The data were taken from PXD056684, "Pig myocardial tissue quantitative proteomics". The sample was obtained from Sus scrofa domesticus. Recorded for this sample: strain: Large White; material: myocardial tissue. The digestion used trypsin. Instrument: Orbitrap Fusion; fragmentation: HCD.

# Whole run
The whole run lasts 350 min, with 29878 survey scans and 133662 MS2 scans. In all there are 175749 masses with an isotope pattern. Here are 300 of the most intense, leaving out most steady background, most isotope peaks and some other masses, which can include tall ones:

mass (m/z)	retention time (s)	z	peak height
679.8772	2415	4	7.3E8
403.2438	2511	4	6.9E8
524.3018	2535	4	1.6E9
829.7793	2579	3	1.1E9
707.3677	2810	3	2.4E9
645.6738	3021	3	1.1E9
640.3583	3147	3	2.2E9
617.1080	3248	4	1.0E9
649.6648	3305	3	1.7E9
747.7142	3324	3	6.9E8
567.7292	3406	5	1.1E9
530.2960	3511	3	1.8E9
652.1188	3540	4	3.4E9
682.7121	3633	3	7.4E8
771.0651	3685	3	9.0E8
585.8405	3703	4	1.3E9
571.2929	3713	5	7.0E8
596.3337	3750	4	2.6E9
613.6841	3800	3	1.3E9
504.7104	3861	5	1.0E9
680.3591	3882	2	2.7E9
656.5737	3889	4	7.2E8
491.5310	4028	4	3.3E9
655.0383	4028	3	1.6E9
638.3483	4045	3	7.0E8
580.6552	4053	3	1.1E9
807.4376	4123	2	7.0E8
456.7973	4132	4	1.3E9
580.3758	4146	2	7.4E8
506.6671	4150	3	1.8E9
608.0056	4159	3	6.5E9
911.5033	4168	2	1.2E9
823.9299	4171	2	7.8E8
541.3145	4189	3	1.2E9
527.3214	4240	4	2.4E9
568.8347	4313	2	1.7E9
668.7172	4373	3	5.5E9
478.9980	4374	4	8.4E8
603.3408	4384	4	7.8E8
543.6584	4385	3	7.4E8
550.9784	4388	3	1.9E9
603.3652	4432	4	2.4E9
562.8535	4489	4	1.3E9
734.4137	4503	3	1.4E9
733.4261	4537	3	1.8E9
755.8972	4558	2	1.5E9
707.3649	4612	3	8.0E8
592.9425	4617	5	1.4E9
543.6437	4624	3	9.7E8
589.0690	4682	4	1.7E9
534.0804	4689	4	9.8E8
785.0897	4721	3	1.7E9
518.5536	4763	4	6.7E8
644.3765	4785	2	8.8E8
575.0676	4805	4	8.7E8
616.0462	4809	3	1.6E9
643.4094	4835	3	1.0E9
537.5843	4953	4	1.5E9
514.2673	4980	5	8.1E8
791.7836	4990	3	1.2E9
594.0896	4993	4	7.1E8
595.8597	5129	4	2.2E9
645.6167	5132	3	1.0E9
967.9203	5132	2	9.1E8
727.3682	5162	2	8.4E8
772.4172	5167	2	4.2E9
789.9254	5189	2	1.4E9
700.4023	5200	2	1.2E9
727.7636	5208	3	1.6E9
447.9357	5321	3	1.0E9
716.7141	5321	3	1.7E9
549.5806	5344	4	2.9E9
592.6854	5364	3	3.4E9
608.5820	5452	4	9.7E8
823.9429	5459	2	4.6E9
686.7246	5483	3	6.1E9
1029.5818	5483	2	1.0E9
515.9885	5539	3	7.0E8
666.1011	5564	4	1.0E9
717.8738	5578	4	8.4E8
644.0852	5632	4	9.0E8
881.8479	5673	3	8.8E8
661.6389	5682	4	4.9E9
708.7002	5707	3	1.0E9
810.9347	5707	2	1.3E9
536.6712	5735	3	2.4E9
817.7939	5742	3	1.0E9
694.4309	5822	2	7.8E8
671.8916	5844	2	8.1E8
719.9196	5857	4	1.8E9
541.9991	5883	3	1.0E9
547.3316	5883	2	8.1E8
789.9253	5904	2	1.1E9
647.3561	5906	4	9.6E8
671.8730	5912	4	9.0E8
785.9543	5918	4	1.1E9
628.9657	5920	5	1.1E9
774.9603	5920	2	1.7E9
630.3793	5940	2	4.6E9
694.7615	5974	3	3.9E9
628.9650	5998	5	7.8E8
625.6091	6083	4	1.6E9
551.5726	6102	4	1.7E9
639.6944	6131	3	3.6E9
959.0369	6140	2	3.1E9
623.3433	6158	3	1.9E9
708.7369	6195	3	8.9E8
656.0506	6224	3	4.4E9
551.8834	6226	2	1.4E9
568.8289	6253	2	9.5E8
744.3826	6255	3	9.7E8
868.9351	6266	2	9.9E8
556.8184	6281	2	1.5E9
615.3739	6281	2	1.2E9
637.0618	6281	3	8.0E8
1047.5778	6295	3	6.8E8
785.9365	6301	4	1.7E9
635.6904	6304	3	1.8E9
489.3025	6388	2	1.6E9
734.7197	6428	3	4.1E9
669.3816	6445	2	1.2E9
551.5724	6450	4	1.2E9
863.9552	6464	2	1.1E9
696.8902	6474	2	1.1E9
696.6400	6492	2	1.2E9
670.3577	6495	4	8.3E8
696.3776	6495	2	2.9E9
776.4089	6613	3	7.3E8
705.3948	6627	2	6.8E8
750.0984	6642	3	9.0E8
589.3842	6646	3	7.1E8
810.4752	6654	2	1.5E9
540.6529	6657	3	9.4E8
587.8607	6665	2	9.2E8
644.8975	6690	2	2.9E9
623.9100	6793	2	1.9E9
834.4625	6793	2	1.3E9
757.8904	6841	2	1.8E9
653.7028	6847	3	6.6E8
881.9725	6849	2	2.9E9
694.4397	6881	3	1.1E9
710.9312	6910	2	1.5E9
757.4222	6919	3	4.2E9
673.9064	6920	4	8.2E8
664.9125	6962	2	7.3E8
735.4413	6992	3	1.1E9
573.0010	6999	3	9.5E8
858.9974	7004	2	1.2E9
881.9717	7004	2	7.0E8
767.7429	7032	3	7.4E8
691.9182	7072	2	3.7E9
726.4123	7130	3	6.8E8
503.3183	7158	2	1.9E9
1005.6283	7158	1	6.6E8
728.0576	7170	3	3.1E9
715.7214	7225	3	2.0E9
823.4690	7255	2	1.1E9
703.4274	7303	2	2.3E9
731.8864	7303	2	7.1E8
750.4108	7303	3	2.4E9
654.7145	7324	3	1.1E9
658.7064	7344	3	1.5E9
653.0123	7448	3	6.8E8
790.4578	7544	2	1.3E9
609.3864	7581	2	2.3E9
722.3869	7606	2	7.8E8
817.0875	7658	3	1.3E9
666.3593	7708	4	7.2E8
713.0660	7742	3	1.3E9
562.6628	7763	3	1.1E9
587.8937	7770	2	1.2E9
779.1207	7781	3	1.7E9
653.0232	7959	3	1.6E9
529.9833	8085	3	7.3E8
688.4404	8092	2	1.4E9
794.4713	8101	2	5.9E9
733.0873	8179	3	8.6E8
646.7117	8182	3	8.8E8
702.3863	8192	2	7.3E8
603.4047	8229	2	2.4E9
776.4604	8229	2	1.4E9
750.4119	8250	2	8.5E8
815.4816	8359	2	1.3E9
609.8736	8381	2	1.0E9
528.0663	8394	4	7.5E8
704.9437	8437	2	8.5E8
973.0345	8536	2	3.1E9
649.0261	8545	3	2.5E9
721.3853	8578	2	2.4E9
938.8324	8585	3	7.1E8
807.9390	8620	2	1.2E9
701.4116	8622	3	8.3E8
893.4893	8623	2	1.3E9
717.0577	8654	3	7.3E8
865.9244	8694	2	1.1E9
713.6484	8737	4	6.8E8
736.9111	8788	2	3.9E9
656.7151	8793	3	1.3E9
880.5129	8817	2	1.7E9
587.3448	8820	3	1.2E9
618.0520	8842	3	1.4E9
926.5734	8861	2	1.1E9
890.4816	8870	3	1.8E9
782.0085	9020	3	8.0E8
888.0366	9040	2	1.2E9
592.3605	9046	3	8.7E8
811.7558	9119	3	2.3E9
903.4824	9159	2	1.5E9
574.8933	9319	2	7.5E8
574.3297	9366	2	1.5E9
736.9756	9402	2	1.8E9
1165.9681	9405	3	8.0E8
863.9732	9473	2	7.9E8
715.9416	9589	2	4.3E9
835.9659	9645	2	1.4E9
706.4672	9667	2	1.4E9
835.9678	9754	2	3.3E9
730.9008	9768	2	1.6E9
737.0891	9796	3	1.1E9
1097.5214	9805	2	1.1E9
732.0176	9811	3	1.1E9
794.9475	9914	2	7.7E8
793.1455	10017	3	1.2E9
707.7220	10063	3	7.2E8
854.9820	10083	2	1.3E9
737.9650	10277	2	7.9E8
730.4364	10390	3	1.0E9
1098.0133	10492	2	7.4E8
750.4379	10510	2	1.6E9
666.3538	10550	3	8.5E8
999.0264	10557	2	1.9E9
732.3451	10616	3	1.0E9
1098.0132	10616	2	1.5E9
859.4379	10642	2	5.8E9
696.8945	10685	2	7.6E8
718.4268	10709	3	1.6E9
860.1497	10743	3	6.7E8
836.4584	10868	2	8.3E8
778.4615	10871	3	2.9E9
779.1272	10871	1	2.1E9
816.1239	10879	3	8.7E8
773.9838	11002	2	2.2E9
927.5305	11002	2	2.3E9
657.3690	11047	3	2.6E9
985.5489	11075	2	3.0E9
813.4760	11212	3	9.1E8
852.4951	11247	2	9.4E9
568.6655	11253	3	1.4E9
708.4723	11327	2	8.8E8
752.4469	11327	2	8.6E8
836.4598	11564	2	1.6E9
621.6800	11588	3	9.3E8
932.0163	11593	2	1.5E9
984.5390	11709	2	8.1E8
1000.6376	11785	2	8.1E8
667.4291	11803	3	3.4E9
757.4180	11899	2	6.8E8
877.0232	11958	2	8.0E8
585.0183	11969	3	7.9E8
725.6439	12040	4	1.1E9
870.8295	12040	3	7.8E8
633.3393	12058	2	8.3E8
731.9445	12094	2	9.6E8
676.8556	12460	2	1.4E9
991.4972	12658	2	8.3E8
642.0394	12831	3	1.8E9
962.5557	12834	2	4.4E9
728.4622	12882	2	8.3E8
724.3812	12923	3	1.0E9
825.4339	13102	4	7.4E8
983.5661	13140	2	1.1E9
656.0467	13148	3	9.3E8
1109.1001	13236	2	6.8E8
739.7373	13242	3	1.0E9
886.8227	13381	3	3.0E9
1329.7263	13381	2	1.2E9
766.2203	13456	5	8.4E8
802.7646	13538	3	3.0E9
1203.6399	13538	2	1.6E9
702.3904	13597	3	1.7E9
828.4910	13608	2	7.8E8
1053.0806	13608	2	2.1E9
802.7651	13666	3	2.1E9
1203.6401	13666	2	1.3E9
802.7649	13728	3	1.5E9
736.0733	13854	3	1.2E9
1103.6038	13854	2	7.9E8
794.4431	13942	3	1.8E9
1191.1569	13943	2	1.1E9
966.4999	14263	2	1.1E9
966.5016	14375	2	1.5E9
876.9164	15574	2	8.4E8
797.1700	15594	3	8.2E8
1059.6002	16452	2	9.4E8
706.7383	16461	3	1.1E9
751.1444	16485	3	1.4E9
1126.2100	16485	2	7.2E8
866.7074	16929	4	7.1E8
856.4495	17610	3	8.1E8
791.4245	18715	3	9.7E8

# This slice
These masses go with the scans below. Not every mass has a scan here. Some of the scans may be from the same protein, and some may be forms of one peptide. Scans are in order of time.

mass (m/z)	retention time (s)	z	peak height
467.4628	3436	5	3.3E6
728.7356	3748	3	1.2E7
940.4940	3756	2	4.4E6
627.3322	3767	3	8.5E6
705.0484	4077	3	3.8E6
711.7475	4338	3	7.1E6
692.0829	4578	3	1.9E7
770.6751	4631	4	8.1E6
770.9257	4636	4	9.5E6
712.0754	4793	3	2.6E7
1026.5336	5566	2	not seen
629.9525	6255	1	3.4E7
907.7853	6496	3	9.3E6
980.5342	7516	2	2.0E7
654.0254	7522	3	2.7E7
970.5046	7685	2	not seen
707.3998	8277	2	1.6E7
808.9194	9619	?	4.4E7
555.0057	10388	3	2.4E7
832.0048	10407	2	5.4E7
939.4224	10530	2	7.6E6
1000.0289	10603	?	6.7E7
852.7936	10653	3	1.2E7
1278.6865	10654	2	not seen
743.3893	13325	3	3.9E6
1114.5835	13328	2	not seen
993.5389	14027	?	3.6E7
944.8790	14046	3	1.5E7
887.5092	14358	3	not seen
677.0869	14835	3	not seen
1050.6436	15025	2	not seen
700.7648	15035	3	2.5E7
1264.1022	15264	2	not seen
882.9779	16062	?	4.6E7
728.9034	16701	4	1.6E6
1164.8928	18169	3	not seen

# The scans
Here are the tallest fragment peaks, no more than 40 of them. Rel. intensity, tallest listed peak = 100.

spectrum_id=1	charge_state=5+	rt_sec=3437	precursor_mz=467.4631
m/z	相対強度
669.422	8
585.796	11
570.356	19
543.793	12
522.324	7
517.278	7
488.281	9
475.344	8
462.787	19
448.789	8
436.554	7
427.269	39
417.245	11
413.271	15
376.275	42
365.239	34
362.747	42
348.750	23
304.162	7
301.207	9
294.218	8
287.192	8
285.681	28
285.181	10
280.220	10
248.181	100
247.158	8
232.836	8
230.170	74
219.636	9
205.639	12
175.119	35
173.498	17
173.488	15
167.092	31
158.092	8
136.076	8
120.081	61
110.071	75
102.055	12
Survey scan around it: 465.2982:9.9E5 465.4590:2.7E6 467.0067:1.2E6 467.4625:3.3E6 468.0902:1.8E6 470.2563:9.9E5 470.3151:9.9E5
Peaks accounted for: 376.275 y1 +K[TMT6plex]; 570.356 y2 +H[Carbamidomethyl]; 285.681 y2(2+); 669.422 y3 +V; 294.218 b1(2+) +[TMT6plex]-K[TMT6plex]; 362.747 b2(2+) +H; 427.269 b3(2+) +E; 285.181 b3(3+); 462.787 b4(2+) +A; 102.055 imm(E); 110.071 imm(H); 120.081 imm(F); 230.170 whole tag
Ranking:
#1 [TMT6plex]-K[TMT6plex]HEAFETDFTVH[Carbamidomethyl]K[TMT6plex] (90%)
Source protein: Spectrin alpha chain, non-erythrocytic 1 (SPTAN1, A0A8D1ZZX4)

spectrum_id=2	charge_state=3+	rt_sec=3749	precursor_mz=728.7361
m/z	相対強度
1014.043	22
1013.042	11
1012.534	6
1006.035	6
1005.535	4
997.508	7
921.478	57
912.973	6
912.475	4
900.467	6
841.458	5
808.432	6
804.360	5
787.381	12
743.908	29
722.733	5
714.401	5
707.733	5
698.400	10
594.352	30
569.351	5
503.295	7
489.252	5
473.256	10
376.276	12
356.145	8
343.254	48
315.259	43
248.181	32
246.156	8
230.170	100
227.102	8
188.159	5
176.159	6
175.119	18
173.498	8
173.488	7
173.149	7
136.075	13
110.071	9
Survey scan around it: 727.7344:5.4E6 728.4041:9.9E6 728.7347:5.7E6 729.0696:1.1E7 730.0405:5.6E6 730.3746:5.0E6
Peaks accounted for: 175.119 y1 +R; 503.295 y4 +TIN; 594.352 y8(2+); 743.908 y11(2+) +PSD; 808.432 y12(2+) +E; 921.478 y14(2+) +PE; 343.254 b1 +[TMT6plex]-I; 569.351 b3 +PE; 698.400 b4 +E; 997.508 b7 +PSD; 841.458 b11(2+); 912.475 y14-18(2+); 315.259 a1; 722.733 prec-18(3+); 227.102 internal-PE; 356.145 internal-PEE; 230.170 whole tag; 912.973 y14-18(2+) M+1
Ranking:
#1 [TMT6plex]-IPEEPSDK[TMT6plex]TPETINR (90%)
Source protein: Muscular LMNA interacting protein (MLIP, A0A8D1W9H4)

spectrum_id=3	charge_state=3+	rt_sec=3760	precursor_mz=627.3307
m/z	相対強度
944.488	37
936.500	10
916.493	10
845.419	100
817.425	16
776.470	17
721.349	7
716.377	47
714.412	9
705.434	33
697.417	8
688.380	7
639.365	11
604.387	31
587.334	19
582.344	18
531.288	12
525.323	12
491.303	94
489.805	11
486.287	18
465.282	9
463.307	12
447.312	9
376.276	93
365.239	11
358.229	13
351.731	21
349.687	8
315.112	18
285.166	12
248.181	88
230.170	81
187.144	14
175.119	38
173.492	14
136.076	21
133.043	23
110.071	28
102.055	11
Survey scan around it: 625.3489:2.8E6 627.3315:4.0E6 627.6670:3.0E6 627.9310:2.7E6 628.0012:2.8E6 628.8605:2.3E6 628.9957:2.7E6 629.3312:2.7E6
Peaks accounted for: 376.276 y1 +K[TMT6plex]; 491.303 y2 +D; 604.387 y3 +I; 705.434 y4 +T; 776.470 y5 +A; 936.500 y6 +C[Carbamidomethyl]; 358.229 b1 +[TMT6plex]-Q; 486.287 b2 +Q; 587.334 b3 +T; 716.377 b4 +E; 845.419 b5 +E; 944.488 b6 +V; 688.380 a4; 817.425 a5; 916.493 a6; 102.055 imm(E); 133.043 imm(C(cam)); 230.170 whole tag
Ranking:
#1 [TMT6plex]-QQTEEVC[Carbamidomethyl]ATIDK[TMT6plex] (99%)
Source protein: Muscular LMNA interacting protein (MLIP, A0A8D1W9H4)

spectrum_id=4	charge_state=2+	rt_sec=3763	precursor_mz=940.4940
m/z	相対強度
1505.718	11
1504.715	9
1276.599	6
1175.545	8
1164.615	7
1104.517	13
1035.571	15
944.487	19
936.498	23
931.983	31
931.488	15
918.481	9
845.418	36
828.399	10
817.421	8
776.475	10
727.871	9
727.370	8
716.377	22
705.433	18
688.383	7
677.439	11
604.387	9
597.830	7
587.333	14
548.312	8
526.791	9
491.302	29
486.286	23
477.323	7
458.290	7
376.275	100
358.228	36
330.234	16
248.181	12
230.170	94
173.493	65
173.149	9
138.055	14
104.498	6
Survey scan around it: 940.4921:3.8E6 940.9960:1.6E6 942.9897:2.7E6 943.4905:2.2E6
The same neutral mass as scan 3, in a different charge state and at about the same time. Recurring here: scan 3's b5, b6, y1, y2, y3, y4, y5 and y6.
Peaks accounted for: 376.275 y1 +K[TMT6plex]; 491.302 y2 +D; 604.387 y3 +I; 705.433 y4 +T; 776.475 y5 +A; 936.498 y6 +C[Carbamidomethyl]; 1035.571 y7 +V; 1164.615 y8 +E; 358.228 b1 +[TMT6plex]-Q; 486.286 b2 +Q; 587.333 b3 +T; 716.377 b4 +E; 845.418 b5 +E; 944.487 b6 +V; 1104.517 b7 +C[Carbamidomethyl]; 1175.545 b8 +A; 1276.599 b9 +T; 1504.715 b11 +ID; 828.399 b5-17; 330.234 a1; 458.290 a2; 688.383 a4; 817.421 a5; 931.488 prec-18(2+); 931.983 prec-17(2+); 230.170 whole tag; 1505.718 b11 M+1
Ranking:
#1 [TMT6plex]-QQTEEVC[Carbamidomethyl]ATIDK[TMT6plex] (99%)
Source protein: Muscular LMNA interacting protein (MLIP, A0A8D1W9H4)

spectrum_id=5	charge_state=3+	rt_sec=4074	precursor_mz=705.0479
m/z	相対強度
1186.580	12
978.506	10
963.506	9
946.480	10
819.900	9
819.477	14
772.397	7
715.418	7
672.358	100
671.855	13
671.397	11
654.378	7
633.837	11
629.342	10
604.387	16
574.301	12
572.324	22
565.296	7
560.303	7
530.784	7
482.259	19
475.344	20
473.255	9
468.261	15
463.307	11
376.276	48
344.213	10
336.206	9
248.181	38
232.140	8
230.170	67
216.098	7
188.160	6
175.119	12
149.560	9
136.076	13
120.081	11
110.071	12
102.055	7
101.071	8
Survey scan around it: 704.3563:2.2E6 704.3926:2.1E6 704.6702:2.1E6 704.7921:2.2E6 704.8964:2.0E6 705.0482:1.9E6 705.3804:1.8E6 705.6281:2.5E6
Peaks accounted for: 376.276 y1 +K[TMT6plex]; 475.344 y2 +V; 604.387 y3 +E; 819.477 y5 +SQ; 671.397 b4; 336.206 b4(2+); 963.506 b6 +YE; 482.259 b6(2+); 530.784 b7(2+) +P; 574.301 b8(2+) +S; 819.900 b12(2+); 715.418 y4-17; 654.378 b4-17; 946.480 b6-17; 473.255 b6-18(2+); 565.296 b8-18(2+); 101.071 imm(Q); 102.055 imm(E); 120.081 imm(F); 136.076 imm(Y); 230.170 whole tag
Ranking:
#1 [TMT6plex]-GRVEYEPSFSQEVK[TMT6plex] (99%)
Source protein: Glutathione hydrolase 5 proenzyme (GGT5, A0A8D1Y038)

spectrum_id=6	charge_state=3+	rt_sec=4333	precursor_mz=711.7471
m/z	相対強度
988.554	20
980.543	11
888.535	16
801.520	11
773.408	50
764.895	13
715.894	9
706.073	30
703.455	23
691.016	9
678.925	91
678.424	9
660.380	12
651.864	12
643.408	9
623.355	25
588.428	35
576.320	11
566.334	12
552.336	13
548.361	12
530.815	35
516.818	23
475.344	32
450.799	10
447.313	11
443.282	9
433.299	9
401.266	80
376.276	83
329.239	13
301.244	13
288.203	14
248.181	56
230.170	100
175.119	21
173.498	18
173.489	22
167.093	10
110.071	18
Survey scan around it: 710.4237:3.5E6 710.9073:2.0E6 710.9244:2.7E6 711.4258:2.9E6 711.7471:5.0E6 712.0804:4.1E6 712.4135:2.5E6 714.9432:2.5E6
Peaks accounted for: 376.276 y1 +K[TMT6plex]; 475.344 y2 +V; 588.428 y3 +L; 703.455 y4 +D; 888.535 y6 +GQ; 329.239 b1 +[TMT6plex]-V; 801.520 b3 +K[TMT6plex]D; 401.266 b3(2+); 450.799 b4(2+) +V; 530.815 b5(2+) +C[Carbamidomethyl]; 566.334 b6(2+) +A; 623.355 b7(2+) +N; 651.864 b8(2+) +G; 715.894 b9(2+) +Q; 773.408 b10(2+) +D; 764.895 b10-17(2+); 301.244 a1; 706.073 prec-17(3+); 230.170 whole tag
Ranking:
#1 [TMT6plex]-VK[TMT6plex]DVC[Carbamidomethyl]ANGQDLVK[TMT6plex] (99%)
Source protein: Spectrin alpha chain, non-erythrocytic 1 (SPTAN1, A0A8D1ZZX4)

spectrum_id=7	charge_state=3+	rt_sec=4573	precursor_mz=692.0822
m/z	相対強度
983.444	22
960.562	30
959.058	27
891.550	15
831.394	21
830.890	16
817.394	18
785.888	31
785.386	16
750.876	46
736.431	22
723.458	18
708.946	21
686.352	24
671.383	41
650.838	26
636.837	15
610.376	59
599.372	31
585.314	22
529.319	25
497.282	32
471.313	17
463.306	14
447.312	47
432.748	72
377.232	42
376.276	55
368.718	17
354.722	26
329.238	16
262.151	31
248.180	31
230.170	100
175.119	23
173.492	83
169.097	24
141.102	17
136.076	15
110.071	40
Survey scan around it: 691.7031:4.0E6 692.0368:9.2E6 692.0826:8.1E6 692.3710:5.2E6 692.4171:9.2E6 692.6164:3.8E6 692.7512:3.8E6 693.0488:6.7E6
Peaks accounted for: 376.276 y1 +K[TMT6plex]; 463.306 y2 +S; 708.946 y9(2+); 529.319 b3 +[TMT6plex]-ALD; 230.170 whole tag
Ranking:
#1 [TMT6plex]-ALDEPVK[TMT6plex]TEGISK[TMT6plex] (90%)
Source protein: Muscular LMNA interacting protein (MLIP, A0A8D1W9H4)

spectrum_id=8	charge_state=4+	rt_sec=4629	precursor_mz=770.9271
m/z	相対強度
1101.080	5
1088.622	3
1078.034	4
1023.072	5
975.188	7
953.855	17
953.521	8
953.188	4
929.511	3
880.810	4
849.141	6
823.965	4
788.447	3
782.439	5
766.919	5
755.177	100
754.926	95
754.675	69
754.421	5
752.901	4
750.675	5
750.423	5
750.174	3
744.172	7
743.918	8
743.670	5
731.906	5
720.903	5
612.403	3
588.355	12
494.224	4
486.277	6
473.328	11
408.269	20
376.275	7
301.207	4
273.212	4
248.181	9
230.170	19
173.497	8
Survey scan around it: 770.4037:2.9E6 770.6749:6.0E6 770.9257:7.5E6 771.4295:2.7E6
Peaks accounted for: 376.275 y1 +K[TMT6plex]; 473.328 y2 +P; 408.269 y5(2+) +SVR; 1088.622 y8 +ASD; 731.906 y12(2+); 788.447 y13(2+) +I; 823.965 y14(2+) +A; 1023.072 y18(2+); 849.141 y23(3+); 301.207 b1 +[TMT6plex]-A; 752.901 b13(2+); 612.403 y3-17; 273.212 a1; 754.675 prec-64(4+); 230.170 whole tag; 754.926 prec-64(4+) M+1; 755.177 prec-64(4+) M+2
Ranking:
#1 [TMT6plex]-AM[Oxidation]STTAARPTSLAISSSLASDSVRPK[TMT6plex] isolated at M+1 (85%)
Source protein: Muscular LMNA interacting protein (MLIP, A0A8D1W9H4)

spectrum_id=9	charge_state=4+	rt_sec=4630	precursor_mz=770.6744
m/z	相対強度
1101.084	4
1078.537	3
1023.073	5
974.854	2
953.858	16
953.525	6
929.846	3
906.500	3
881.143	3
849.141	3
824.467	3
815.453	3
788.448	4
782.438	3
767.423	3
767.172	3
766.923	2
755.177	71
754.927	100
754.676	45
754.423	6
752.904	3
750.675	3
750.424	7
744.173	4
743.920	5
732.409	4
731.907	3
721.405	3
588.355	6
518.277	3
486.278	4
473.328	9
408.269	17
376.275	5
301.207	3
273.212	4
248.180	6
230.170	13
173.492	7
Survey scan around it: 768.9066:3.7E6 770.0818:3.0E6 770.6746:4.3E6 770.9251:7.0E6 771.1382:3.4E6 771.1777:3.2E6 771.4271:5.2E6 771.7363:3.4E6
Peaks accounted for: 376.275 y1 +K[TMT6plex]; 473.328 y2 +P; 408.269 y5(2+) +SVR; 731.907 y12(2+); 788.448 y13(2+) +I; 1023.073 y18(2+); 815.453 y22(3+); 849.141 y23(3+) +T; 301.207 b1 +[TMT6plex]-A; 518.277 b8(2+); 752.904 b13(2+); 273.212 a1; 754.676 prec-64(4+); 230.170 whole tag; 732.409 y12(2+) M+1; 754.927 prec-64(4+) M+1; 755.177 prec-64(4+) M+2
Ranking:
#1 [TMT6plex]-AM[Oxidation]STTAARPTSLAISSSLASDSVRPK[TMT6plex] (90%)
Source protein: Muscular LMNA interacting protein (MLIP, A0A8D1W9H4)

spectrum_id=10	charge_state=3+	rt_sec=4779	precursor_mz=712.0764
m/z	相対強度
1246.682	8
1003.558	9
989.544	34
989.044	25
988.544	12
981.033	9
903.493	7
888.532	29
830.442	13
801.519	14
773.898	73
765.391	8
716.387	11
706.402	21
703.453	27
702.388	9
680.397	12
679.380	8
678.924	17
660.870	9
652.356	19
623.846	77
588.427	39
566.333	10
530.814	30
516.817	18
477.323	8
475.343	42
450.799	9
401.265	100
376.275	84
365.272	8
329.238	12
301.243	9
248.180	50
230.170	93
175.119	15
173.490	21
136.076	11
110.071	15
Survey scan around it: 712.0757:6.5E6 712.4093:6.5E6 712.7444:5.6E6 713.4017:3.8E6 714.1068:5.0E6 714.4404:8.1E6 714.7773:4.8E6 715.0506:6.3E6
Against scan 6, the neutral mass is about 0.99 Da heavier. Recurring here: scan 6's b4(2+), b5(2+), b6(2+), y1, y2, y3, y4 and y6. Moved by the same mass, divided by the ion's charge: scan 6's b7(2+) to 623.846, b8(2+) to 652.356, b9(2+) to 716.387, b10(2+) to 773.898.
Peaks accounted for: 376.275 y1 +K[TMT6plex]; 475.343 y2 +V; 588.427 y3 +L; 703.453 y4 +D; 888.532 y6 +GQ; 1003.558 y7 +N[Deamidated]; 903.493 y12(2+); 329.238 b1 +[TMT6plex]-V; 801.519 b3 +K[TMT6plex]D; 401.265 b3(2+); 450.799 b4(2+) +V; 530.814 b5(2+) +C[Carbamidomethyl]; 566.333 b6(2+) +A; 1246.682 b7 +N[Deamidated]; 623.846 b7(2+); 652.356 b8(2+) +G; 716.387 b9(2+) +Q; 773.898 b10(2+) +D; 830.442 b11(2+) +L; 765.391 b10-17(2+); 301.243 a1; 706.402 prec-17(3+); 230.170 whole tag
Ranking:
#1 [TMT6plex]-VK[TMT6plex]DVC[Carbamidomethyl]AN[Deamidated]GQDLVK[TMT6plex] (99%)
Source protein: Spectrin alpha chain, non-erythrocytic 1 (SPTAN1, A0A8D1ZZX4)

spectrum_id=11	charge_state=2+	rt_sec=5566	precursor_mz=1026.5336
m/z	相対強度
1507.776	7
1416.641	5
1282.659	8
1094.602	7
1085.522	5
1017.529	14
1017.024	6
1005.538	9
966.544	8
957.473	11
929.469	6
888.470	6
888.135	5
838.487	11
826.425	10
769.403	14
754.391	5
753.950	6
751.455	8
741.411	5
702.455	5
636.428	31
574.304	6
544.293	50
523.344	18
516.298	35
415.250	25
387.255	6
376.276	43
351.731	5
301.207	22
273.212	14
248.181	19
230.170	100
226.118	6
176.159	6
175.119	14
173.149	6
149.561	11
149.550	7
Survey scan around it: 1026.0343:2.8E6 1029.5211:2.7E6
Peaks accounted for: 376.276 y1 +K[TMT6plex]; 523.344 y2 +F; 636.428 y3 +L; 751.455 y4 +D; 838.487 y5 +S; 966.544 y6 +Q; 1094.602 y7 +Q; 1282.659 y9 +GM; 1507.776 y11 +PQ; 754.391 y11(2+); 301.207 b1 +[TMT6plex]-A; 415.250 b2 +N; 544.293 b3 +E; 769.403 b5 +PQ; 826.425 b6 +G; 957.473 b7 +M; 1085.522 b8 +Q; 273.212 a1; 387.255 a2; 516.298 a3; 741.411 a5; 929.469 a7; 1017.024 prec-18(2+); 1017.529 prec-17(2+); 226.118 internal-PQ; 230.170 whole tag
Ranking:
#1 [TMT6plex]-ANEPQGMQQSDLFK[TMT6plex] isolated at M+1 (99%)
Source protein: Muscular LMNA interacting protein (MLIP, A0A8D1W9H4)

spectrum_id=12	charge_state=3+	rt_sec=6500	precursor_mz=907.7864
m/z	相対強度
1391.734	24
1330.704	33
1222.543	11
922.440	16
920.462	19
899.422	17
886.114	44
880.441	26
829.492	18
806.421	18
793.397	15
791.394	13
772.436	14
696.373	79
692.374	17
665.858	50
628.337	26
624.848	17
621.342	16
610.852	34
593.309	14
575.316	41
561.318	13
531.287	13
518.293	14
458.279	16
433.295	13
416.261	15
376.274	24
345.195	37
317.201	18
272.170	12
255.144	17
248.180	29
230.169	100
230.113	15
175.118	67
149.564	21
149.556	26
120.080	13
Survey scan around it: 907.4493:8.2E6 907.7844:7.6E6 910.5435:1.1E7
Peaks accounted for: no ion series assigned
Ranking: no confident match

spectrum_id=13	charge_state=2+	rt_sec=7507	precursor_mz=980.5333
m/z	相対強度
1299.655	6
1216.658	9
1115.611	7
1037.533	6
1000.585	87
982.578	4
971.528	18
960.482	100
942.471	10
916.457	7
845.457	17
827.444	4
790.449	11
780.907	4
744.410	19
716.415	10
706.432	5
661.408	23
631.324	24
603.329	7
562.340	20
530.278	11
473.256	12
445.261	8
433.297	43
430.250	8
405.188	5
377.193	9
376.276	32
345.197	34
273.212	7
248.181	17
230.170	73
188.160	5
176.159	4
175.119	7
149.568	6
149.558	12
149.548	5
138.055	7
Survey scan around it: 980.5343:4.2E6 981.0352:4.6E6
Peaks accounted for: 376.276 y1 +K[TMT6plex]; 433.297 y2 +G; 562.340 y3 +E; 661.408 y4 +V; 790.449 y5 +E; 1000.585 y7 +PL; 1115.611 y8 +D; 1216.658 y9 +T; 345.197 b1 +[TMT6plex]-D; 473.256 b2 +Q; 530.278 b3 +G; 631.324 b4 +T; 744.410 b5 +L; 845.457 b6 +T; 960.482 b7 +D; 1299.655 b10 +PLE; 982.578 y7-18; 827.444 b6-18; 942.471 b7-18; 445.261 a2; 603.329 a4; 716.415 a5; 971.528 prec-18(2+); 230.170 whole tag
Ranking:
#1 [TMT6plex]-DQGTLTDPLEVEGK[TMT6plex] (99%)
Source protein: Muscular LMNA interacting protein (MLIP, A0A8D1W9H4)

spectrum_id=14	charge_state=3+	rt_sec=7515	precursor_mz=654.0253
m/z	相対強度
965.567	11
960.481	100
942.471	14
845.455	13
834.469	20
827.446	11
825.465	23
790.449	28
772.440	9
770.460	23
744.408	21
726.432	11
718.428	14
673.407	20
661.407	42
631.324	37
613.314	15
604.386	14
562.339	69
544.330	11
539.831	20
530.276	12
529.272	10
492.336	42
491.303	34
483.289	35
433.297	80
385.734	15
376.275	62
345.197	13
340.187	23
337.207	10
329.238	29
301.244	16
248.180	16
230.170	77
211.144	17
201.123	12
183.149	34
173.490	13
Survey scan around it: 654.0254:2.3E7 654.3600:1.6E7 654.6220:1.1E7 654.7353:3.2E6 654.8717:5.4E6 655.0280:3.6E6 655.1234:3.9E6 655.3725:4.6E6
The same neutral mass as scan 13, at another charge and at about the same time. Shared peaks include scan 13's b5, b6, b7, y1, y2, y3, y4 and y5.
Peaks accounted for: 376.275 y1 +K[TMT6plex]; 433.297 y2 +G; 562.339 y3 +E; 661.407 y4 +V; 790.449 y5 +E; 345.197 b1 +[TMT6plex]-D; 530.276 b3 +QG; 631.324 b4 +T; 744.408 b5 +L; 845.455 b6 +T; 960.481 b7 +D; 544.330 y3-18; 772.440 y5-18; 613.314 b4-18; 827.446 b6-18; 942.471 b7-18; 183.149 internal-PL-28; 211.144 internal-PL; 340.187 internal-PLE; 230.170 whole tag
Ranking:
#1 [TMT6plex]-DQGTLTDPLEVEGK[TMT6plex] (99%)
Source protein: Muscular LMNA interacting protein (MLIP, A0A8D1W9H4)

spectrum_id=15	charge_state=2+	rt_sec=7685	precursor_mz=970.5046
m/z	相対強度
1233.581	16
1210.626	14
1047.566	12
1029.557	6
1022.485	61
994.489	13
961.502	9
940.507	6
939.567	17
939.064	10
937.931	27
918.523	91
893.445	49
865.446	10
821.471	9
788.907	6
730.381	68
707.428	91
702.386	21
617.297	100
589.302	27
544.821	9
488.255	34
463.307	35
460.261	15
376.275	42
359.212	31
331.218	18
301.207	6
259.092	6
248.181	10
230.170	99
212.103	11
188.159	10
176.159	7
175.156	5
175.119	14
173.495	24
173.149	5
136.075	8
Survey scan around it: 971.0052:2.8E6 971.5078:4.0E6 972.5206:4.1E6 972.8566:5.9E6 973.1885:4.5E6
Peaks accounted for: 376.275 y1 +K[TMT6plex]; 463.307 y2 +S; 707.428 y4 +PF; 821.471 y5 +N; 918.523 y6 +P; 1047.566 y7 +E; 1210.626 y8 +Y; 359.212 b1 +[TMT6plex]-E; 488.255 b2 +E; 617.297 b3 +E; 730.381 b4 +I; 893.445 b5 +Y; 1022.485 b6 +E; 1233.581 b8 +PN; 1029.557 y7-18; 331.218 a1; 460.261 a2; 589.302 a3; 702.386 a4; 865.446 a5; 994.489 a6; 961.502 prec-18(2+); 212.103 internal-PN; 259.092 internal-EE; 136.075 imm(Y); 230.170 whole tag
Ranking:
#1 [TMT6plex]-EEEIYEPNPFSK[TMT6plex] (99%)
Source protein: Muscular LMNA interacting protein (MLIP, A0A8D1W9H4)

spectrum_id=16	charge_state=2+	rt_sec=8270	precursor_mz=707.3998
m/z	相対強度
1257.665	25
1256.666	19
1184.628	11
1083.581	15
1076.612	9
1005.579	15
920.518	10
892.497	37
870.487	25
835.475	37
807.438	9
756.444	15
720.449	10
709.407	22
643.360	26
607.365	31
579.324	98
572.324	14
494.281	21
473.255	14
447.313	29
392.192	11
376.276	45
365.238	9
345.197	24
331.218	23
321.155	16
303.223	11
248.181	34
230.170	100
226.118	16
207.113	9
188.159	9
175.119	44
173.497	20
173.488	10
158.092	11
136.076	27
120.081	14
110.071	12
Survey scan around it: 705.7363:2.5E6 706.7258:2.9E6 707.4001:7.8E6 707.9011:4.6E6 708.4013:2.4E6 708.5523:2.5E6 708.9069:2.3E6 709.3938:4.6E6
Peaks accounted for: 175.119 y1 +R; 579.324 y5; 807.438 y7 +LD; 920.518 y8 +L; 1083.581 y9 +Y; 331.218 b1 +[TMT6plex]-T; 494.281 b2 +Y; 607.365 b3 +L; 720.449 b4 +L; 835.475 b5 +D; 892.497 b6 +G; 1005.579 b7 +I; 1076.612 b8 +A; 158.092 y1-17; 321.155 y2-17; 392.192 y3-17; 303.223 a1; 136.076 imm(Y); 230.170 whole tag
Ranking:
#1 [TMT6plex]-TYLLDGIAYR (99%)
Source protein: Spectrin alpha chain, non-erythrocytic 1 (SPTAN1, A0A8D1ZZX4)

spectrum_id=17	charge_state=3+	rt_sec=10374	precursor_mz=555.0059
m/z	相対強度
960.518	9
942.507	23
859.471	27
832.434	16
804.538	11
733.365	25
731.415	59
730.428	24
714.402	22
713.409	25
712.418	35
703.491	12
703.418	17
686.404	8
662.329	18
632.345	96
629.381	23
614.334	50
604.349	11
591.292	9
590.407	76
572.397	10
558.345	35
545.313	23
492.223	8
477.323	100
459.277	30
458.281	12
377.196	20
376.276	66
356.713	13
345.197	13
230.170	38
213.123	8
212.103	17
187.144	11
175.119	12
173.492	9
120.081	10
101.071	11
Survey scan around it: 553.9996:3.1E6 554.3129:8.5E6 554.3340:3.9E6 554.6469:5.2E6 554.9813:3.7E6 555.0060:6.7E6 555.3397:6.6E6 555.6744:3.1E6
Peaks accounted for: 376.276 y1 +K[TMT6plex]; 477.323 y2 +T; 590.407 y3 +L; 703.491 y4 +L; 804.538 y5 +T; 345.197 b1 +[TMT6plex]-D; 458.281 b2 +L; 545.313 b3 +S; 632.345 b4 +S; 731.415 b5 +V; 859.471 b6 +Q; 960.518 b7 +T; 572.397 y3-18; 614.334 b4-18; 713.409 b5-18; 942.507 b7-18; 604.349 a4; 703.418 a5; 101.071 imm(Q); 230.170 whole tag
Ranking:
#1 [TMT6plex]-DLSSVQTLLTK[TMT6plex] (99%)
Source protein: Spectrin alpha chain, non-erythrocytic 1 (SPTAN1, A0A8D1ZZX4)

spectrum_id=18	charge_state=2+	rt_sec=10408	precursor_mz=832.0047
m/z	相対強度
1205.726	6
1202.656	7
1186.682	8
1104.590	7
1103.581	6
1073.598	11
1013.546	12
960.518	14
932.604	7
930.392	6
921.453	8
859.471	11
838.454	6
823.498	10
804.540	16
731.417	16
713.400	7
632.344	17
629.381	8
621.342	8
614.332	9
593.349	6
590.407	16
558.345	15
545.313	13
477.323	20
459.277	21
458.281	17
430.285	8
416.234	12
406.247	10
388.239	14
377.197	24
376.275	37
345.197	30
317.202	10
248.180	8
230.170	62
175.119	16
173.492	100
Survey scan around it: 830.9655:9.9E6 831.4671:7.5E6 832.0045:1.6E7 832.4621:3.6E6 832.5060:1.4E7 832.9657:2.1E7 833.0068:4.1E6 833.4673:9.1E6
The same neutral mass as scan 17, in a different charge state. Shared peaks include that scan's b4, b5, b6, b7, y1, y2, y3 and y5.
Peaks accounted for: 376.275 y1 +K[TMT6plex]; 477.323 y2 +T; 590.407 y3 +L; 804.540 y5 +TL; 932.604 y6 +Q; 1205.726 y9 +SSV; 345.197 b1 +[TMT6plex]-D; 458.281 b2 +L; 545.313 b3 +S; 632.344 b4 +S; 731.417 b5 +V; 859.471 b6 +Q; 960.518 b7 +T; 1073.598 b8 +L; 1186.682 b9 +L; 614.332 b4-18; 713.400 b5-18; 317.202 a1; 430.285 a2; 823.498 prec-17(2+); 230.170 whole tag
Ranking:
#1 [TMT6plex]-DLSSVQTLLTK[TMT6plex] (99%)
Source protein: Spectrin alpha chain, non-erythrocytic 1 (SPTAN1, A0A8D1ZZX4)

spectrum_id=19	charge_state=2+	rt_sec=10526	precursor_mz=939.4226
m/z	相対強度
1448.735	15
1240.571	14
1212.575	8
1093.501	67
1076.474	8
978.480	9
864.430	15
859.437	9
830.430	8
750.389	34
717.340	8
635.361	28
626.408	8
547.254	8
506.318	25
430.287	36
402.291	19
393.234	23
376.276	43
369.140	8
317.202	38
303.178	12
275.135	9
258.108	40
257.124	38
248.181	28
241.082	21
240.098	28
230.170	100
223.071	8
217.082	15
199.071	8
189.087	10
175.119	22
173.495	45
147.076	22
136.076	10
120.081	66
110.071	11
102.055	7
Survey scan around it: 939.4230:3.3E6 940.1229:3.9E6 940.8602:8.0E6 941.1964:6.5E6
Peaks accounted for: 147.076 y1 +Q; 275.135 y2 +Q; 393.234 b1 +[TMT6plex]-Y; 506.318 b2 +L; 635.361 b3 +E; 750.389 b4 +D; 864.430 b5 +N; 978.480 b6 +N; 1093.501 b7 +D; 1240.571 b8 +F; 257.124 y2-18; 258.108 y2-17; 1076.474 b7-17; 1212.575 a8; 102.055 imm(E); 120.081 imm(F); 136.076 imm(Y); 230.170 whole tag
Ranking:
#1 [TMT6plex]-YLEDNNDFFSEQQ (99%)
Source protein: a variant or close relative of Muscular LMNA interacting protein (MLIP, A0A8D1W9H4)

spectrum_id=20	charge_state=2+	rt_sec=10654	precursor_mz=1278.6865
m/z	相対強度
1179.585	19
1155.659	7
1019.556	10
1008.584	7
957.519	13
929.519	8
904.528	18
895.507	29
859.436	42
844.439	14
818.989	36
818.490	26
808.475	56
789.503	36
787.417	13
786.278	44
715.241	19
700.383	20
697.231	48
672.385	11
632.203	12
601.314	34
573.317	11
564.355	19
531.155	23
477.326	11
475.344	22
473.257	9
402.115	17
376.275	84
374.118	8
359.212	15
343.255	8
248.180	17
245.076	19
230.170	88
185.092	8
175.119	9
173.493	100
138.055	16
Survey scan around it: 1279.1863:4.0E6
Peaks accounted for: 376.275 y1 +K[TMT6plex]; 477.326 y2 +T; 564.355 y3 +S; 808.475 y5 +PF; 895.507 y6 +S; 1008.584 y7 +L; 1155.659 y8 +F; 359.212 b1 +[TMT6plex]-E; 473.257 b2 +N; 601.314 b3 +Q; 700.383 b4 +V; 787.417 b5 +S; 844.439 b6 +G; 957.519 b7 +L; 573.317 a3; 672.385 a4; 929.519 a7; 230.170 whole tag
Ranking:
#1 [TMT6plex]-ENQVSGLSQQTFLSPFSTK[TMT6plex] (99%)
Source protein: Muscular LMNA interacting protein (MLIP, A0A8D1W9H4)

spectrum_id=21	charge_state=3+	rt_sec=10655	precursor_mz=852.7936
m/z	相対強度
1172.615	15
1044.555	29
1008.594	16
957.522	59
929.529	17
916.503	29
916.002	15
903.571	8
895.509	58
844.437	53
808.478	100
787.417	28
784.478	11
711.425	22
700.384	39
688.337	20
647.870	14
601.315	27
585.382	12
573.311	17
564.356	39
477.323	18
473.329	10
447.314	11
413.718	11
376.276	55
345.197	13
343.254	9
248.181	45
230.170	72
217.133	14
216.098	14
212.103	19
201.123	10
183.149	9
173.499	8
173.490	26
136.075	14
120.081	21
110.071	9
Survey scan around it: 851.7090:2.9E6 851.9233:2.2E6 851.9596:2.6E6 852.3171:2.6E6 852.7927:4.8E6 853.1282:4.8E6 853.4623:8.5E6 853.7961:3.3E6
Same neutral mass as scan 20, in a different charge state and at about the same time. Recurring here: scan 20's b6, b7, y1, y2, y3, y5, y6 and y7.
Peaks accounted for: 376.276 y1 +K[TMT6plex]; 477.323 y2 +T; 564.356 y3 +S; 711.425 y4 +F; 808.478 y5 +P; 895.509 y6 +S; 1008.594 y7 +L; 601.315 b3 +[TMT6plex]-ENQ; 700.384 b4 +V; 787.417 b5 +S; 844.437 b6 +G; 957.522 b7 +L; 1044.555 b8 +S; 1172.615 b9 +Q; 929.529 a7; 201.123 internal-LS; 216.098 internal-SQ; 120.081 imm(F); 230.170 whole tag
Ranking:
#1 [TMT6plex]-ENQVSGLSQQTFLSPFSTK[TMT6plex] (99%)
Source protein: Muscular LMNA interacting protein (MLIP, A0A8D1W9H4)

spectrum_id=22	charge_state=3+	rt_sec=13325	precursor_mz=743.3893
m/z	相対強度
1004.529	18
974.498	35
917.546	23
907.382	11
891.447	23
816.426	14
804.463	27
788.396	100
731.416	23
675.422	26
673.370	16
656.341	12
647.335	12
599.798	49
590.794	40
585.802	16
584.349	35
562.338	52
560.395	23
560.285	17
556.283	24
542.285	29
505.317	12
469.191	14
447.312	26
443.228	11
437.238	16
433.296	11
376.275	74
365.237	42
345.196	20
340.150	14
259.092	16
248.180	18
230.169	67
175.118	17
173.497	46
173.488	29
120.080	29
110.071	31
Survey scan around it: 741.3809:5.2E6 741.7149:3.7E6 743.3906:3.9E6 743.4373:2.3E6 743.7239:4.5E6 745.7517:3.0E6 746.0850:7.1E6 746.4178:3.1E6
Peaks accounted for: 175.118 y1 +R; 584.349 y5; 731.416 y6 +F; 891.447 y7 +C[Carbamidomethyl]; 1004.529 y8 +L; 345.196 b1 +[TMT6plex]-D; 560.285 b3 +NT; 673.370 b4 +L; 788.396 b5 +D; 656.341 b4-17; 437.238 internal-PPLE; 120.080 imm(F); 230.169 whole tag
Ranking:
#1 [TMT6plex]-DNTLDPPLELC[Carbamidomethyl]FPAQLR (99%)
Source protein: Muscular LMNA interacting protein (MLIP, A0A8D1W9H4)

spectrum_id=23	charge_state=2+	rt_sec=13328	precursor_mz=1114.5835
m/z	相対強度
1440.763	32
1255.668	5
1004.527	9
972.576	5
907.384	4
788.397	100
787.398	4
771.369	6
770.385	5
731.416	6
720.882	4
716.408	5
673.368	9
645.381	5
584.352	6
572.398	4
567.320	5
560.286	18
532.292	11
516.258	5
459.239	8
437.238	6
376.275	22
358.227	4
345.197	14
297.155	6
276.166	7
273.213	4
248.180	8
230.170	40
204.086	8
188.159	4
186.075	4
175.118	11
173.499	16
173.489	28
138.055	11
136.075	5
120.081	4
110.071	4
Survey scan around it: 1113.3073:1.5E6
The same neutral mass as scan 22, in a different charge state and at about the same time. The peaks in common include that scan's b1, b3, b4, b5, y1, y5, y6 and y8.
Peaks accounted for: 175.118 y1 +R; 584.352 y5; 731.416 y6 +F; 1004.527 y8 +LC[Carbamidomethyl]; 1440.763 y12; 720.882 y12(2+); 345.197 b1 +[TMT6plex]-D; 459.239 b2 +N; 560.286 b3 +T; 673.368 b4 +L; 788.397 b5 +D; 567.320 y5-17; 770.385 b5-18; 771.369 b5-17; 532.292 a3; 297.155 internal-PAQ; 437.238 internal-PPLE; 120.081 imm(F); 230.170 whole tag
Ranking:
#1 [TMT6plex]-DNTLDPPLELC[Carbamidomethyl]FPAQLR (99%)
Source protein: Muscular LMNA interacting protein (MLIP, A0A8D1W9H4)

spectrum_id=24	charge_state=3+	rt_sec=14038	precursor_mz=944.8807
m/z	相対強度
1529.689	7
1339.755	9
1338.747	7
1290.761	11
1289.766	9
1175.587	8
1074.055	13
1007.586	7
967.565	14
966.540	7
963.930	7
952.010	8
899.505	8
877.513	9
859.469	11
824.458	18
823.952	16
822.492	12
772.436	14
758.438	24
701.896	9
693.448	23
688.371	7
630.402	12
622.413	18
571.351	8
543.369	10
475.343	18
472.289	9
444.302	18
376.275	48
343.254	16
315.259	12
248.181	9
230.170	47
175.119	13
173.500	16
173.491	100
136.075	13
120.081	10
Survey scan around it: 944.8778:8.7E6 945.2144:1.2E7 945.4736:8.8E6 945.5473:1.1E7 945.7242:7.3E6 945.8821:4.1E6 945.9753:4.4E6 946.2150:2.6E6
Peaks accounted for: 175.119 y1 +R; 472.289 y4 +PTV; 571.351 y5 +V; 966.540 y8 +FTF; 1289.766 y11 +PLI; 967.565 y15(2+); 343.254 b1 +[TMT6plex]-L; 444.302 b2 +T; 543.369 b3 +V; 630.402 b4 +S; 899.505 b7 +PGD; 772.436 b11(2+); 877.513 b13(2+) +PL; 1007.586 b15(2+) +IF; 315.259 a1; 120.081 imm(F); 230.170 whole tag; 1290.761 y11 M+1
Ranking:
#1 [TMT6plex]-LTVSPGDSEAK[TMT6plex]PLIFTFVPTVR (99%)
Source protein: Muscular LMNA interacting protein (MLIP, A0A8D1W9H4)
Likely co-fragmented peptide: [TMT6plex]-LTEDEVEK[TMT6plex]LMAGQEDSNGC[Carbamidomethyl]INYEAFVK[TMT6plex] (4+, m/z 944.97): 376.275 y1; 475.343 y2; 622.413 y3; 688.371 b4; 693.448 y4; 822.492 y5

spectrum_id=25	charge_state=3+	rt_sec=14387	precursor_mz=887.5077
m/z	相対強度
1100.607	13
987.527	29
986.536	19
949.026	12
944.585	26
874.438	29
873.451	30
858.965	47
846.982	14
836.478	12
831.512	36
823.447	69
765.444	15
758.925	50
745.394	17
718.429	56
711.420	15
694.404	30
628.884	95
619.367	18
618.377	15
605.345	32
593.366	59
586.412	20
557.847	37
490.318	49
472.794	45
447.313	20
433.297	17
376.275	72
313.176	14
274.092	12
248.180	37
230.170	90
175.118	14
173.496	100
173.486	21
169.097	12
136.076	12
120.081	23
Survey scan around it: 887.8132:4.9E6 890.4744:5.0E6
Peaks accounted for: 376.275 y1 +K[TMT6plex]; 490.318 y2 +N; 605.345 y3 +D; 718.429 y4 +L; 831.512 y5 +I; 944.585 b4; 472.794 b4(2+); 557.847 b6(2+) +LG; 593.366 b7(2+) +A; 628.884 b8(2+) +A; 694.404 b9(2+) +M; 758.925 b10(2+) +E; 823.447 b11(2+) +E; 858.965 b12(2+) +A; 230.170 whole tag
Ranking:
#1 [TMT6plex]-K[TMT6plex]IEDLGAAMEEALILDNK[TMT6plex] (99%)
Source protein: Spectrin alpha chain, non-erythrocytic 1 (SPTAN1, A0A8D1ZZX4)

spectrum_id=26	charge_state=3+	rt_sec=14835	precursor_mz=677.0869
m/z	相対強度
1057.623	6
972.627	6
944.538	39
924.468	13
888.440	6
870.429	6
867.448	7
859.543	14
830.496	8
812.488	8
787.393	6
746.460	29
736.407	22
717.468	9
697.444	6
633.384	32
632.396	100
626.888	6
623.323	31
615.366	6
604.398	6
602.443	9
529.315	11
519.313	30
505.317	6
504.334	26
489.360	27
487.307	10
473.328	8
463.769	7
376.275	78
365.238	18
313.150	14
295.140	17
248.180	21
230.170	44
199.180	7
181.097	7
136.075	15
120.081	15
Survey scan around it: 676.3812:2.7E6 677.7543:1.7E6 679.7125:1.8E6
Peaks accounted for: 376.275 y1 +K[TMT6plex]; 504.334 y2 +Q; 746.460 y4 +LE; 859.543 y5 +L; 972.627 y6 +L; 519.313 b3 +[TMT6plex]-FAA; 632.396 b4 +I; 830.496 b6 +PT; 944.538 b7 +N; 1057.623 b8 +I; 487.307 y2-17; 615.366 y3-18; 812.488 b6-18; 604.398 a4; 295.140 internal-PTN-18; 313.150 internal-PTN; 120.081 imm(F); 230.170 whole tag
Ranking:
#1 [TMT6plex]-FAAIPTNILLLEQK[TMT6plex] (99%)
Source protein: Muscular LMNA interacting protein (MLIP, A0A8D1W9H4)

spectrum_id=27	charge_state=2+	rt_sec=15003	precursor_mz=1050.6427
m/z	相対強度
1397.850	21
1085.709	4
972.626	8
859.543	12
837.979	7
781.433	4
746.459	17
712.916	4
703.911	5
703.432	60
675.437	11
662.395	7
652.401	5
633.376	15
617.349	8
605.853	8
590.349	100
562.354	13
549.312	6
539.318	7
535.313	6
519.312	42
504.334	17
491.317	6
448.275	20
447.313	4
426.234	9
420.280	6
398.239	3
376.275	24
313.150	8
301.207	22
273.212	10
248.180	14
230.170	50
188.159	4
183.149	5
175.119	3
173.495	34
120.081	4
Compared with scan 26, the neutral mass is about 71.03 Da heavier. Shared peaks include scan 26's y1, y2, y4, y5 and y6. Shifted by that mass: that scan's b3 to 590.349 (b4 here), b4 to 703.432 (b5 here).
Peaks accounted for: 376.275 y1 +K[TMT6plex]; 504.334 y2 +Q; 633.376 y3 +E; 746.459 y4 +L; 859.543 y5 +L; 972.626 y6 +L; 1085.709 y7 +I; 1397.850 y10 +PTN; 301.207 b1 +[TMT6plex]-A; 448.275 b2 +F; 519.312 b3 +A; 590.349 b4 +A; 703.432 b5 +I; 273.212 a1; 420.280 a2; 491.317 a3; 562.354 a4; 675.437 a5; 313.150 internal-PTN; 426.234 internal-IPTN; 539.318 internal-PTNIL; 652.401 internal-PTNILL; 120.081 imm(F); 230.170 whole tag
Ranking:
#1 [TMT6plex]-AFAAIPTNILLLEQK[TMT6plex] (99%)
Source protein: Muscular LMNA interacting protein (MLIP, A0A8D1W9H4)

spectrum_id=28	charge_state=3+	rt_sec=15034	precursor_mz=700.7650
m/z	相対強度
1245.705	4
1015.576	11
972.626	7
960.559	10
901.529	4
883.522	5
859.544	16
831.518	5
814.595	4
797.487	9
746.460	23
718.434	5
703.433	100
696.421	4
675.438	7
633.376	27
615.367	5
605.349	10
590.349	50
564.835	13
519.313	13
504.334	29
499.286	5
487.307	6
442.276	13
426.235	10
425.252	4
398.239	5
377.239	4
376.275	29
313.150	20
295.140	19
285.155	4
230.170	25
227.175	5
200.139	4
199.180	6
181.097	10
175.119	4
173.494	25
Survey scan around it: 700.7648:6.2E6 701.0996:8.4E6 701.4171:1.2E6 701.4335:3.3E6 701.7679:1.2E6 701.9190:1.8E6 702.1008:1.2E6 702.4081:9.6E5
Same neutral mass as scan 27, at another charge. Recurring here: that scan's b4, b5, y1, y2, y3, y4, y5 and y6.
Peaks accounted for: 376.275 y1 +K[TMT6plex]; 504.334 y2 +Q; 633.376 y3 +E; 746.460 y4 +L; 859.544 y5 +L; 972.626 y6 +L; 519.313 b3 +[TMT6plex]-AFA; 590.349 b4 +A; 703.433 b5 +I; 901.529 b7 +PT; 1015.576 b8 +N; 487.307 y2-17; 615.367 y3-18; 883.522 b7-18; 675.438 a5; 199.180 internal-IL-28; 227.175 internal-IL; 295.140 internal-PTN-18; 313.150 internal-PTN; 426.235 internal-IPTN; 230.170 whole tag
Ranking:
#1 [TMT6plex]-AFAAIPTNILLLEQK[TMT6plex] (98%)
Source protein: Muscular LMNA interacting protein (MLIP, A0A8D1W9H4)

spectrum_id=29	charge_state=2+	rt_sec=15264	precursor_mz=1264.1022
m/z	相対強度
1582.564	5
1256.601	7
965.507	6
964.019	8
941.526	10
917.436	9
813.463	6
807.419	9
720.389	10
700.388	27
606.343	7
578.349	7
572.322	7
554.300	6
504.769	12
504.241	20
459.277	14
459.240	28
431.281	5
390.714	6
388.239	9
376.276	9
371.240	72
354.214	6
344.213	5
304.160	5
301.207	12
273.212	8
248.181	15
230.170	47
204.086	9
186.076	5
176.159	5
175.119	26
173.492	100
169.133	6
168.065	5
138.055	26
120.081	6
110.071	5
Peaks accounted for: 175.119 y1 +R; 371.240 y3 +PV; 301.207 b1 +[TMT6plex]-A; 388.239 b2 +S; 459.277 b3 +A; 606.343 b4 +F; 720.389 b5 +N; 807.419 b6 +S; 354.214 y3-17; 273.212 a1; 431.281 a3; 578.349 a4; 120.081 imm(F); 230.170 whole tag
Ranking:
#1 [TMT6plex]-ASAFNSWFENAEEDLTDPVR (90%)
Source protein: Spectrin alpha chain, non-erythrocytic 1 (SPTAN1, A0A8D1ZZX4)

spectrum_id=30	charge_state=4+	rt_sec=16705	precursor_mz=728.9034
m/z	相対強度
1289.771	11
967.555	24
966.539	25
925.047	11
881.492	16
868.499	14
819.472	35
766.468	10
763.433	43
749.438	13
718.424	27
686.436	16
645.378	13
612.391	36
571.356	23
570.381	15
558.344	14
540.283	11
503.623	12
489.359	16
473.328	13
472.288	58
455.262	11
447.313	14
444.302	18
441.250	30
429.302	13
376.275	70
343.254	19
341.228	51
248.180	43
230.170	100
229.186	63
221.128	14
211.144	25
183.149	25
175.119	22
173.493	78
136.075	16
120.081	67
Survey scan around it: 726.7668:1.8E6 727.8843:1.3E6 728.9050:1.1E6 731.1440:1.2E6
Compared with scan 24, this peptide measures about 79.96 Da heavier. Shared peaks include that scan's b1, b2, y1, y4, y5, y8 and y11.
Peaks accounted for: 175.119 y1 +R; 472.288 y4 +PTV; 571.356 y5 +V; 718.424 y6 +F; 819.472 y7 +T; 966.539 y8 +F; 1289.771 y11 +PLI; 645.378 y11(2+); 343.254 b1 +[TMT6plex]-L; 444.302 b2 +T; 455.262 y4-17; 612.391 b4-98; 766.468 b6-98; 881.492 b7-98; 763.433 b11-98(2+); 868.499 b13-98(2+); 925.047 b14-98(2+); 183.149 internal-PL-28; 211.144 internal-PL; 429.302 internal-AK[TMT6plex]; 558.344 internal-EAK[TMT6plex]; 120.081 imm(F); 230.170 whole tag
Ranking:
#1 [TMT6plex]-LTVS[Phospho]PGDSEAK[TMT6plex]PLIFTFVPTVR (95%)
Source protein: Muscular LMNA interacting protein (MLIP, A0A8D1W9H4)

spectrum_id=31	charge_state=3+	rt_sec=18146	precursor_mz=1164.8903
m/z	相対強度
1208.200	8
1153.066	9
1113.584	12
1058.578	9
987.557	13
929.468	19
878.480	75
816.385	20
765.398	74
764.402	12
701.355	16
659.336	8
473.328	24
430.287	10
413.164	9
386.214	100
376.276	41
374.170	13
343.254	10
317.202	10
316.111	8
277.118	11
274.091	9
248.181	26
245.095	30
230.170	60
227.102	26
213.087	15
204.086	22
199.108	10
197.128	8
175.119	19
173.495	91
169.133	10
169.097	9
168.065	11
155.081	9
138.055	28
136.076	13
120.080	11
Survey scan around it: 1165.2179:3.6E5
Peaks accounted for: 175.119 y1 +R; 386.214 y3 +PN; 701.355 y6 +TVD; 816.385 y7 +D; 929.468 y8 +L; 1113.584 y10 +AI; 317.202 b1 +[TMT6plex]-S; 430.287 b2 +L; 765.398 b5 +GYD; 878.480 b6 +L; 1058.578 b8-64; 199.108 internal-EP-28; 213.087 internal-PD; 227.102 internal-EP; 245.095 internal-PM[Oxidation]; 277.118 internal-EF; 316.111 internal-EEG; 374.170 internal-PEF; 413.164 internal-EGEP; 120.080 imm(F); 136.076 imm(Y); 230.170 whole tag
Ranking:
#1 [TMT6plex]-SLGYDLPM[Oxidation]VEEGEPDPEFEAILDTVDPNR (90%)
Source protein: Spectrin alpha chain, non-erythrocytic 1 (SPTAN1, A0A8D1ZZX4)

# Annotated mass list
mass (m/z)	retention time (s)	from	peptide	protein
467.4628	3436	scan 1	[TMT6plex]-K[TMT6plex]HEAFETDFTVH[Carbamidomethyl]K[TMT6plex]	SPTAN1
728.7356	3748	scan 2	[TMT6plex]-IPEEPSDK[TMT6plex]TPETINR	MLIP
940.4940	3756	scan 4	[TMT6plex]-QQTEEVC[Carbamidomethyl]ATIDK[TMT6plex]	MLIP
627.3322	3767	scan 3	[TMT6plex]-QQTEEVC[Carbamidomethyl]ATIDK[TMT6plex]	MLIP
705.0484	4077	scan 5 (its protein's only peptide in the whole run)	[TMT6plex]-GRVEYEPSFSQEVK[TMT6plex]	GGT5 (rests on one peptide)
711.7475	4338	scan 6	[TMT6plex]-VK[TMT6plex]DVC[Carbamidomethyl]ANGQDLVK[TMT6plex]	SPTAN1
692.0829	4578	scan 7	[TMT6plex]-ALDEPVK[TMT6plex]TEGISK[TMT6plex]	MLIP
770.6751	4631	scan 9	[TMT6plex]-AM[Oxidation]STTAARPTSLAISSSLASDSVRPK[TMT6plex]	MLIP
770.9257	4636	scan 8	[TMT6plex]-AM[Oxidation]STTAARPTSLAISSSLASDSVRPK[TMT6plex] isolated at M+1	MLIP
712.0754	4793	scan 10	[TMT6plex]-VK[TMT6plex]DVC[Carbamidomethyl]AN[Deamidated]GQDLVK[TMT6plex]	SPTAN1
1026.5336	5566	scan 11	[TMT6plex]-ANEPQGMQQSDLFK[TMT6plex] isolated at M+1	MLIP
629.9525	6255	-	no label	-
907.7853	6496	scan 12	no label	-
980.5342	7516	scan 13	[TMT6plex]-DQGTLTDPLEVEGK[TMT6plex]	MLIP
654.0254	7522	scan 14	[TMT6plex]-DQGTLTDPLEVEGK[TMT6plex]	MLIP
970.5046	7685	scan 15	[TMT6plex]-EEEIYEPNPFSK[TMT6plex]	MLIP
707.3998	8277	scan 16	[TMT6plex]-TYLLDGIAYR	SPTAN1
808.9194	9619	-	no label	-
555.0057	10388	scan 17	[TMT6plex]-DLSSVQTLLTK[TMT6plex]	SPTAN1
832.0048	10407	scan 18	[TMT6plex]-DLSSVQTLLTK[TMT6plex]	SPTAN1
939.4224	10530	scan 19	[TMT6plex]-YLEDNNDFFSEQQ	a variant or close relative of MLIP
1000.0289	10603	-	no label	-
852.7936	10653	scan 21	[TMT6plex]-ENQVSGLSQQTFLSPFSTK[TMT6plex]	MLIP
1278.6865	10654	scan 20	[TMT6plex]-ENQVSGLSQQTFLSPFSTK[TMT6plex]	MLIP
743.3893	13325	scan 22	[TMT6plex]-DNTLDPPLELC[Carbamidomethyl]FPAQLR	MLIP
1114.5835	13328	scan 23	[TMT6plex]-DNTLDPPLELC[Carbamidomethyl]FPAQLR	MLIP
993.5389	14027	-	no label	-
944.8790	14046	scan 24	[TMT6plex]-LTVSPGDSEAK[TMT6plex]PLIFTFVPTVR	MLIP
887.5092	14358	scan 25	[TMT6plex]-K[TMT6plex]IEDLGAAMEEALILDNK[TMT6plex]	SPTAN1
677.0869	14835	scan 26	[TMT6plex]-FAAIPTNILLLEQK[TMT6plex]	MLIP
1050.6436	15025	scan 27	[TMT6plex]-AFAAIPTNILLLEQK[TMT6plex]	MLIP
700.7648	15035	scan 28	[TMT6plex]-AFAAIPTNILLLEQK[TMT6plex]	MLIP
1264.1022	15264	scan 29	[TMT6plex]-ASAFNSWFENAEEDLTDPVR	SPTAN1
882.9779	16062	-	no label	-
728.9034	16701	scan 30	[TMT6plex]-LTVS[Phospho]PGDSEAK[TMT6plex]PLIFTFVPTVR	MLIP
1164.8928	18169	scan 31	[TMT6plex]-SLGYDLPM[Oxidation]VEEGEPDPEFEAILDTVDPNR	SPTAN1

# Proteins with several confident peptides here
- Scans 1, 6, 10, 16, 17, 18, 25, 29 and 31: 7 peptides of Spectrin alpha chain, non-erythrocytic 1 (SPTAN1, A0A8D1ZZX4). These scans cover residues 1928-1940, 1943-1955, 2024-2034, 2117-2136, 2243-2252, 2302-2319 and 2392-2420 of its 2510 residues.
- Scans 2, 3, 4, 7, 8, 9, 11, 13, 14, 15, 19, 20, 21, 22, 23, 24, 26, 27, 28 and 30: 13 peptides of Muscular LMNA interacting protein (MLIP, A0A8D1W9H4) or of its close relatives.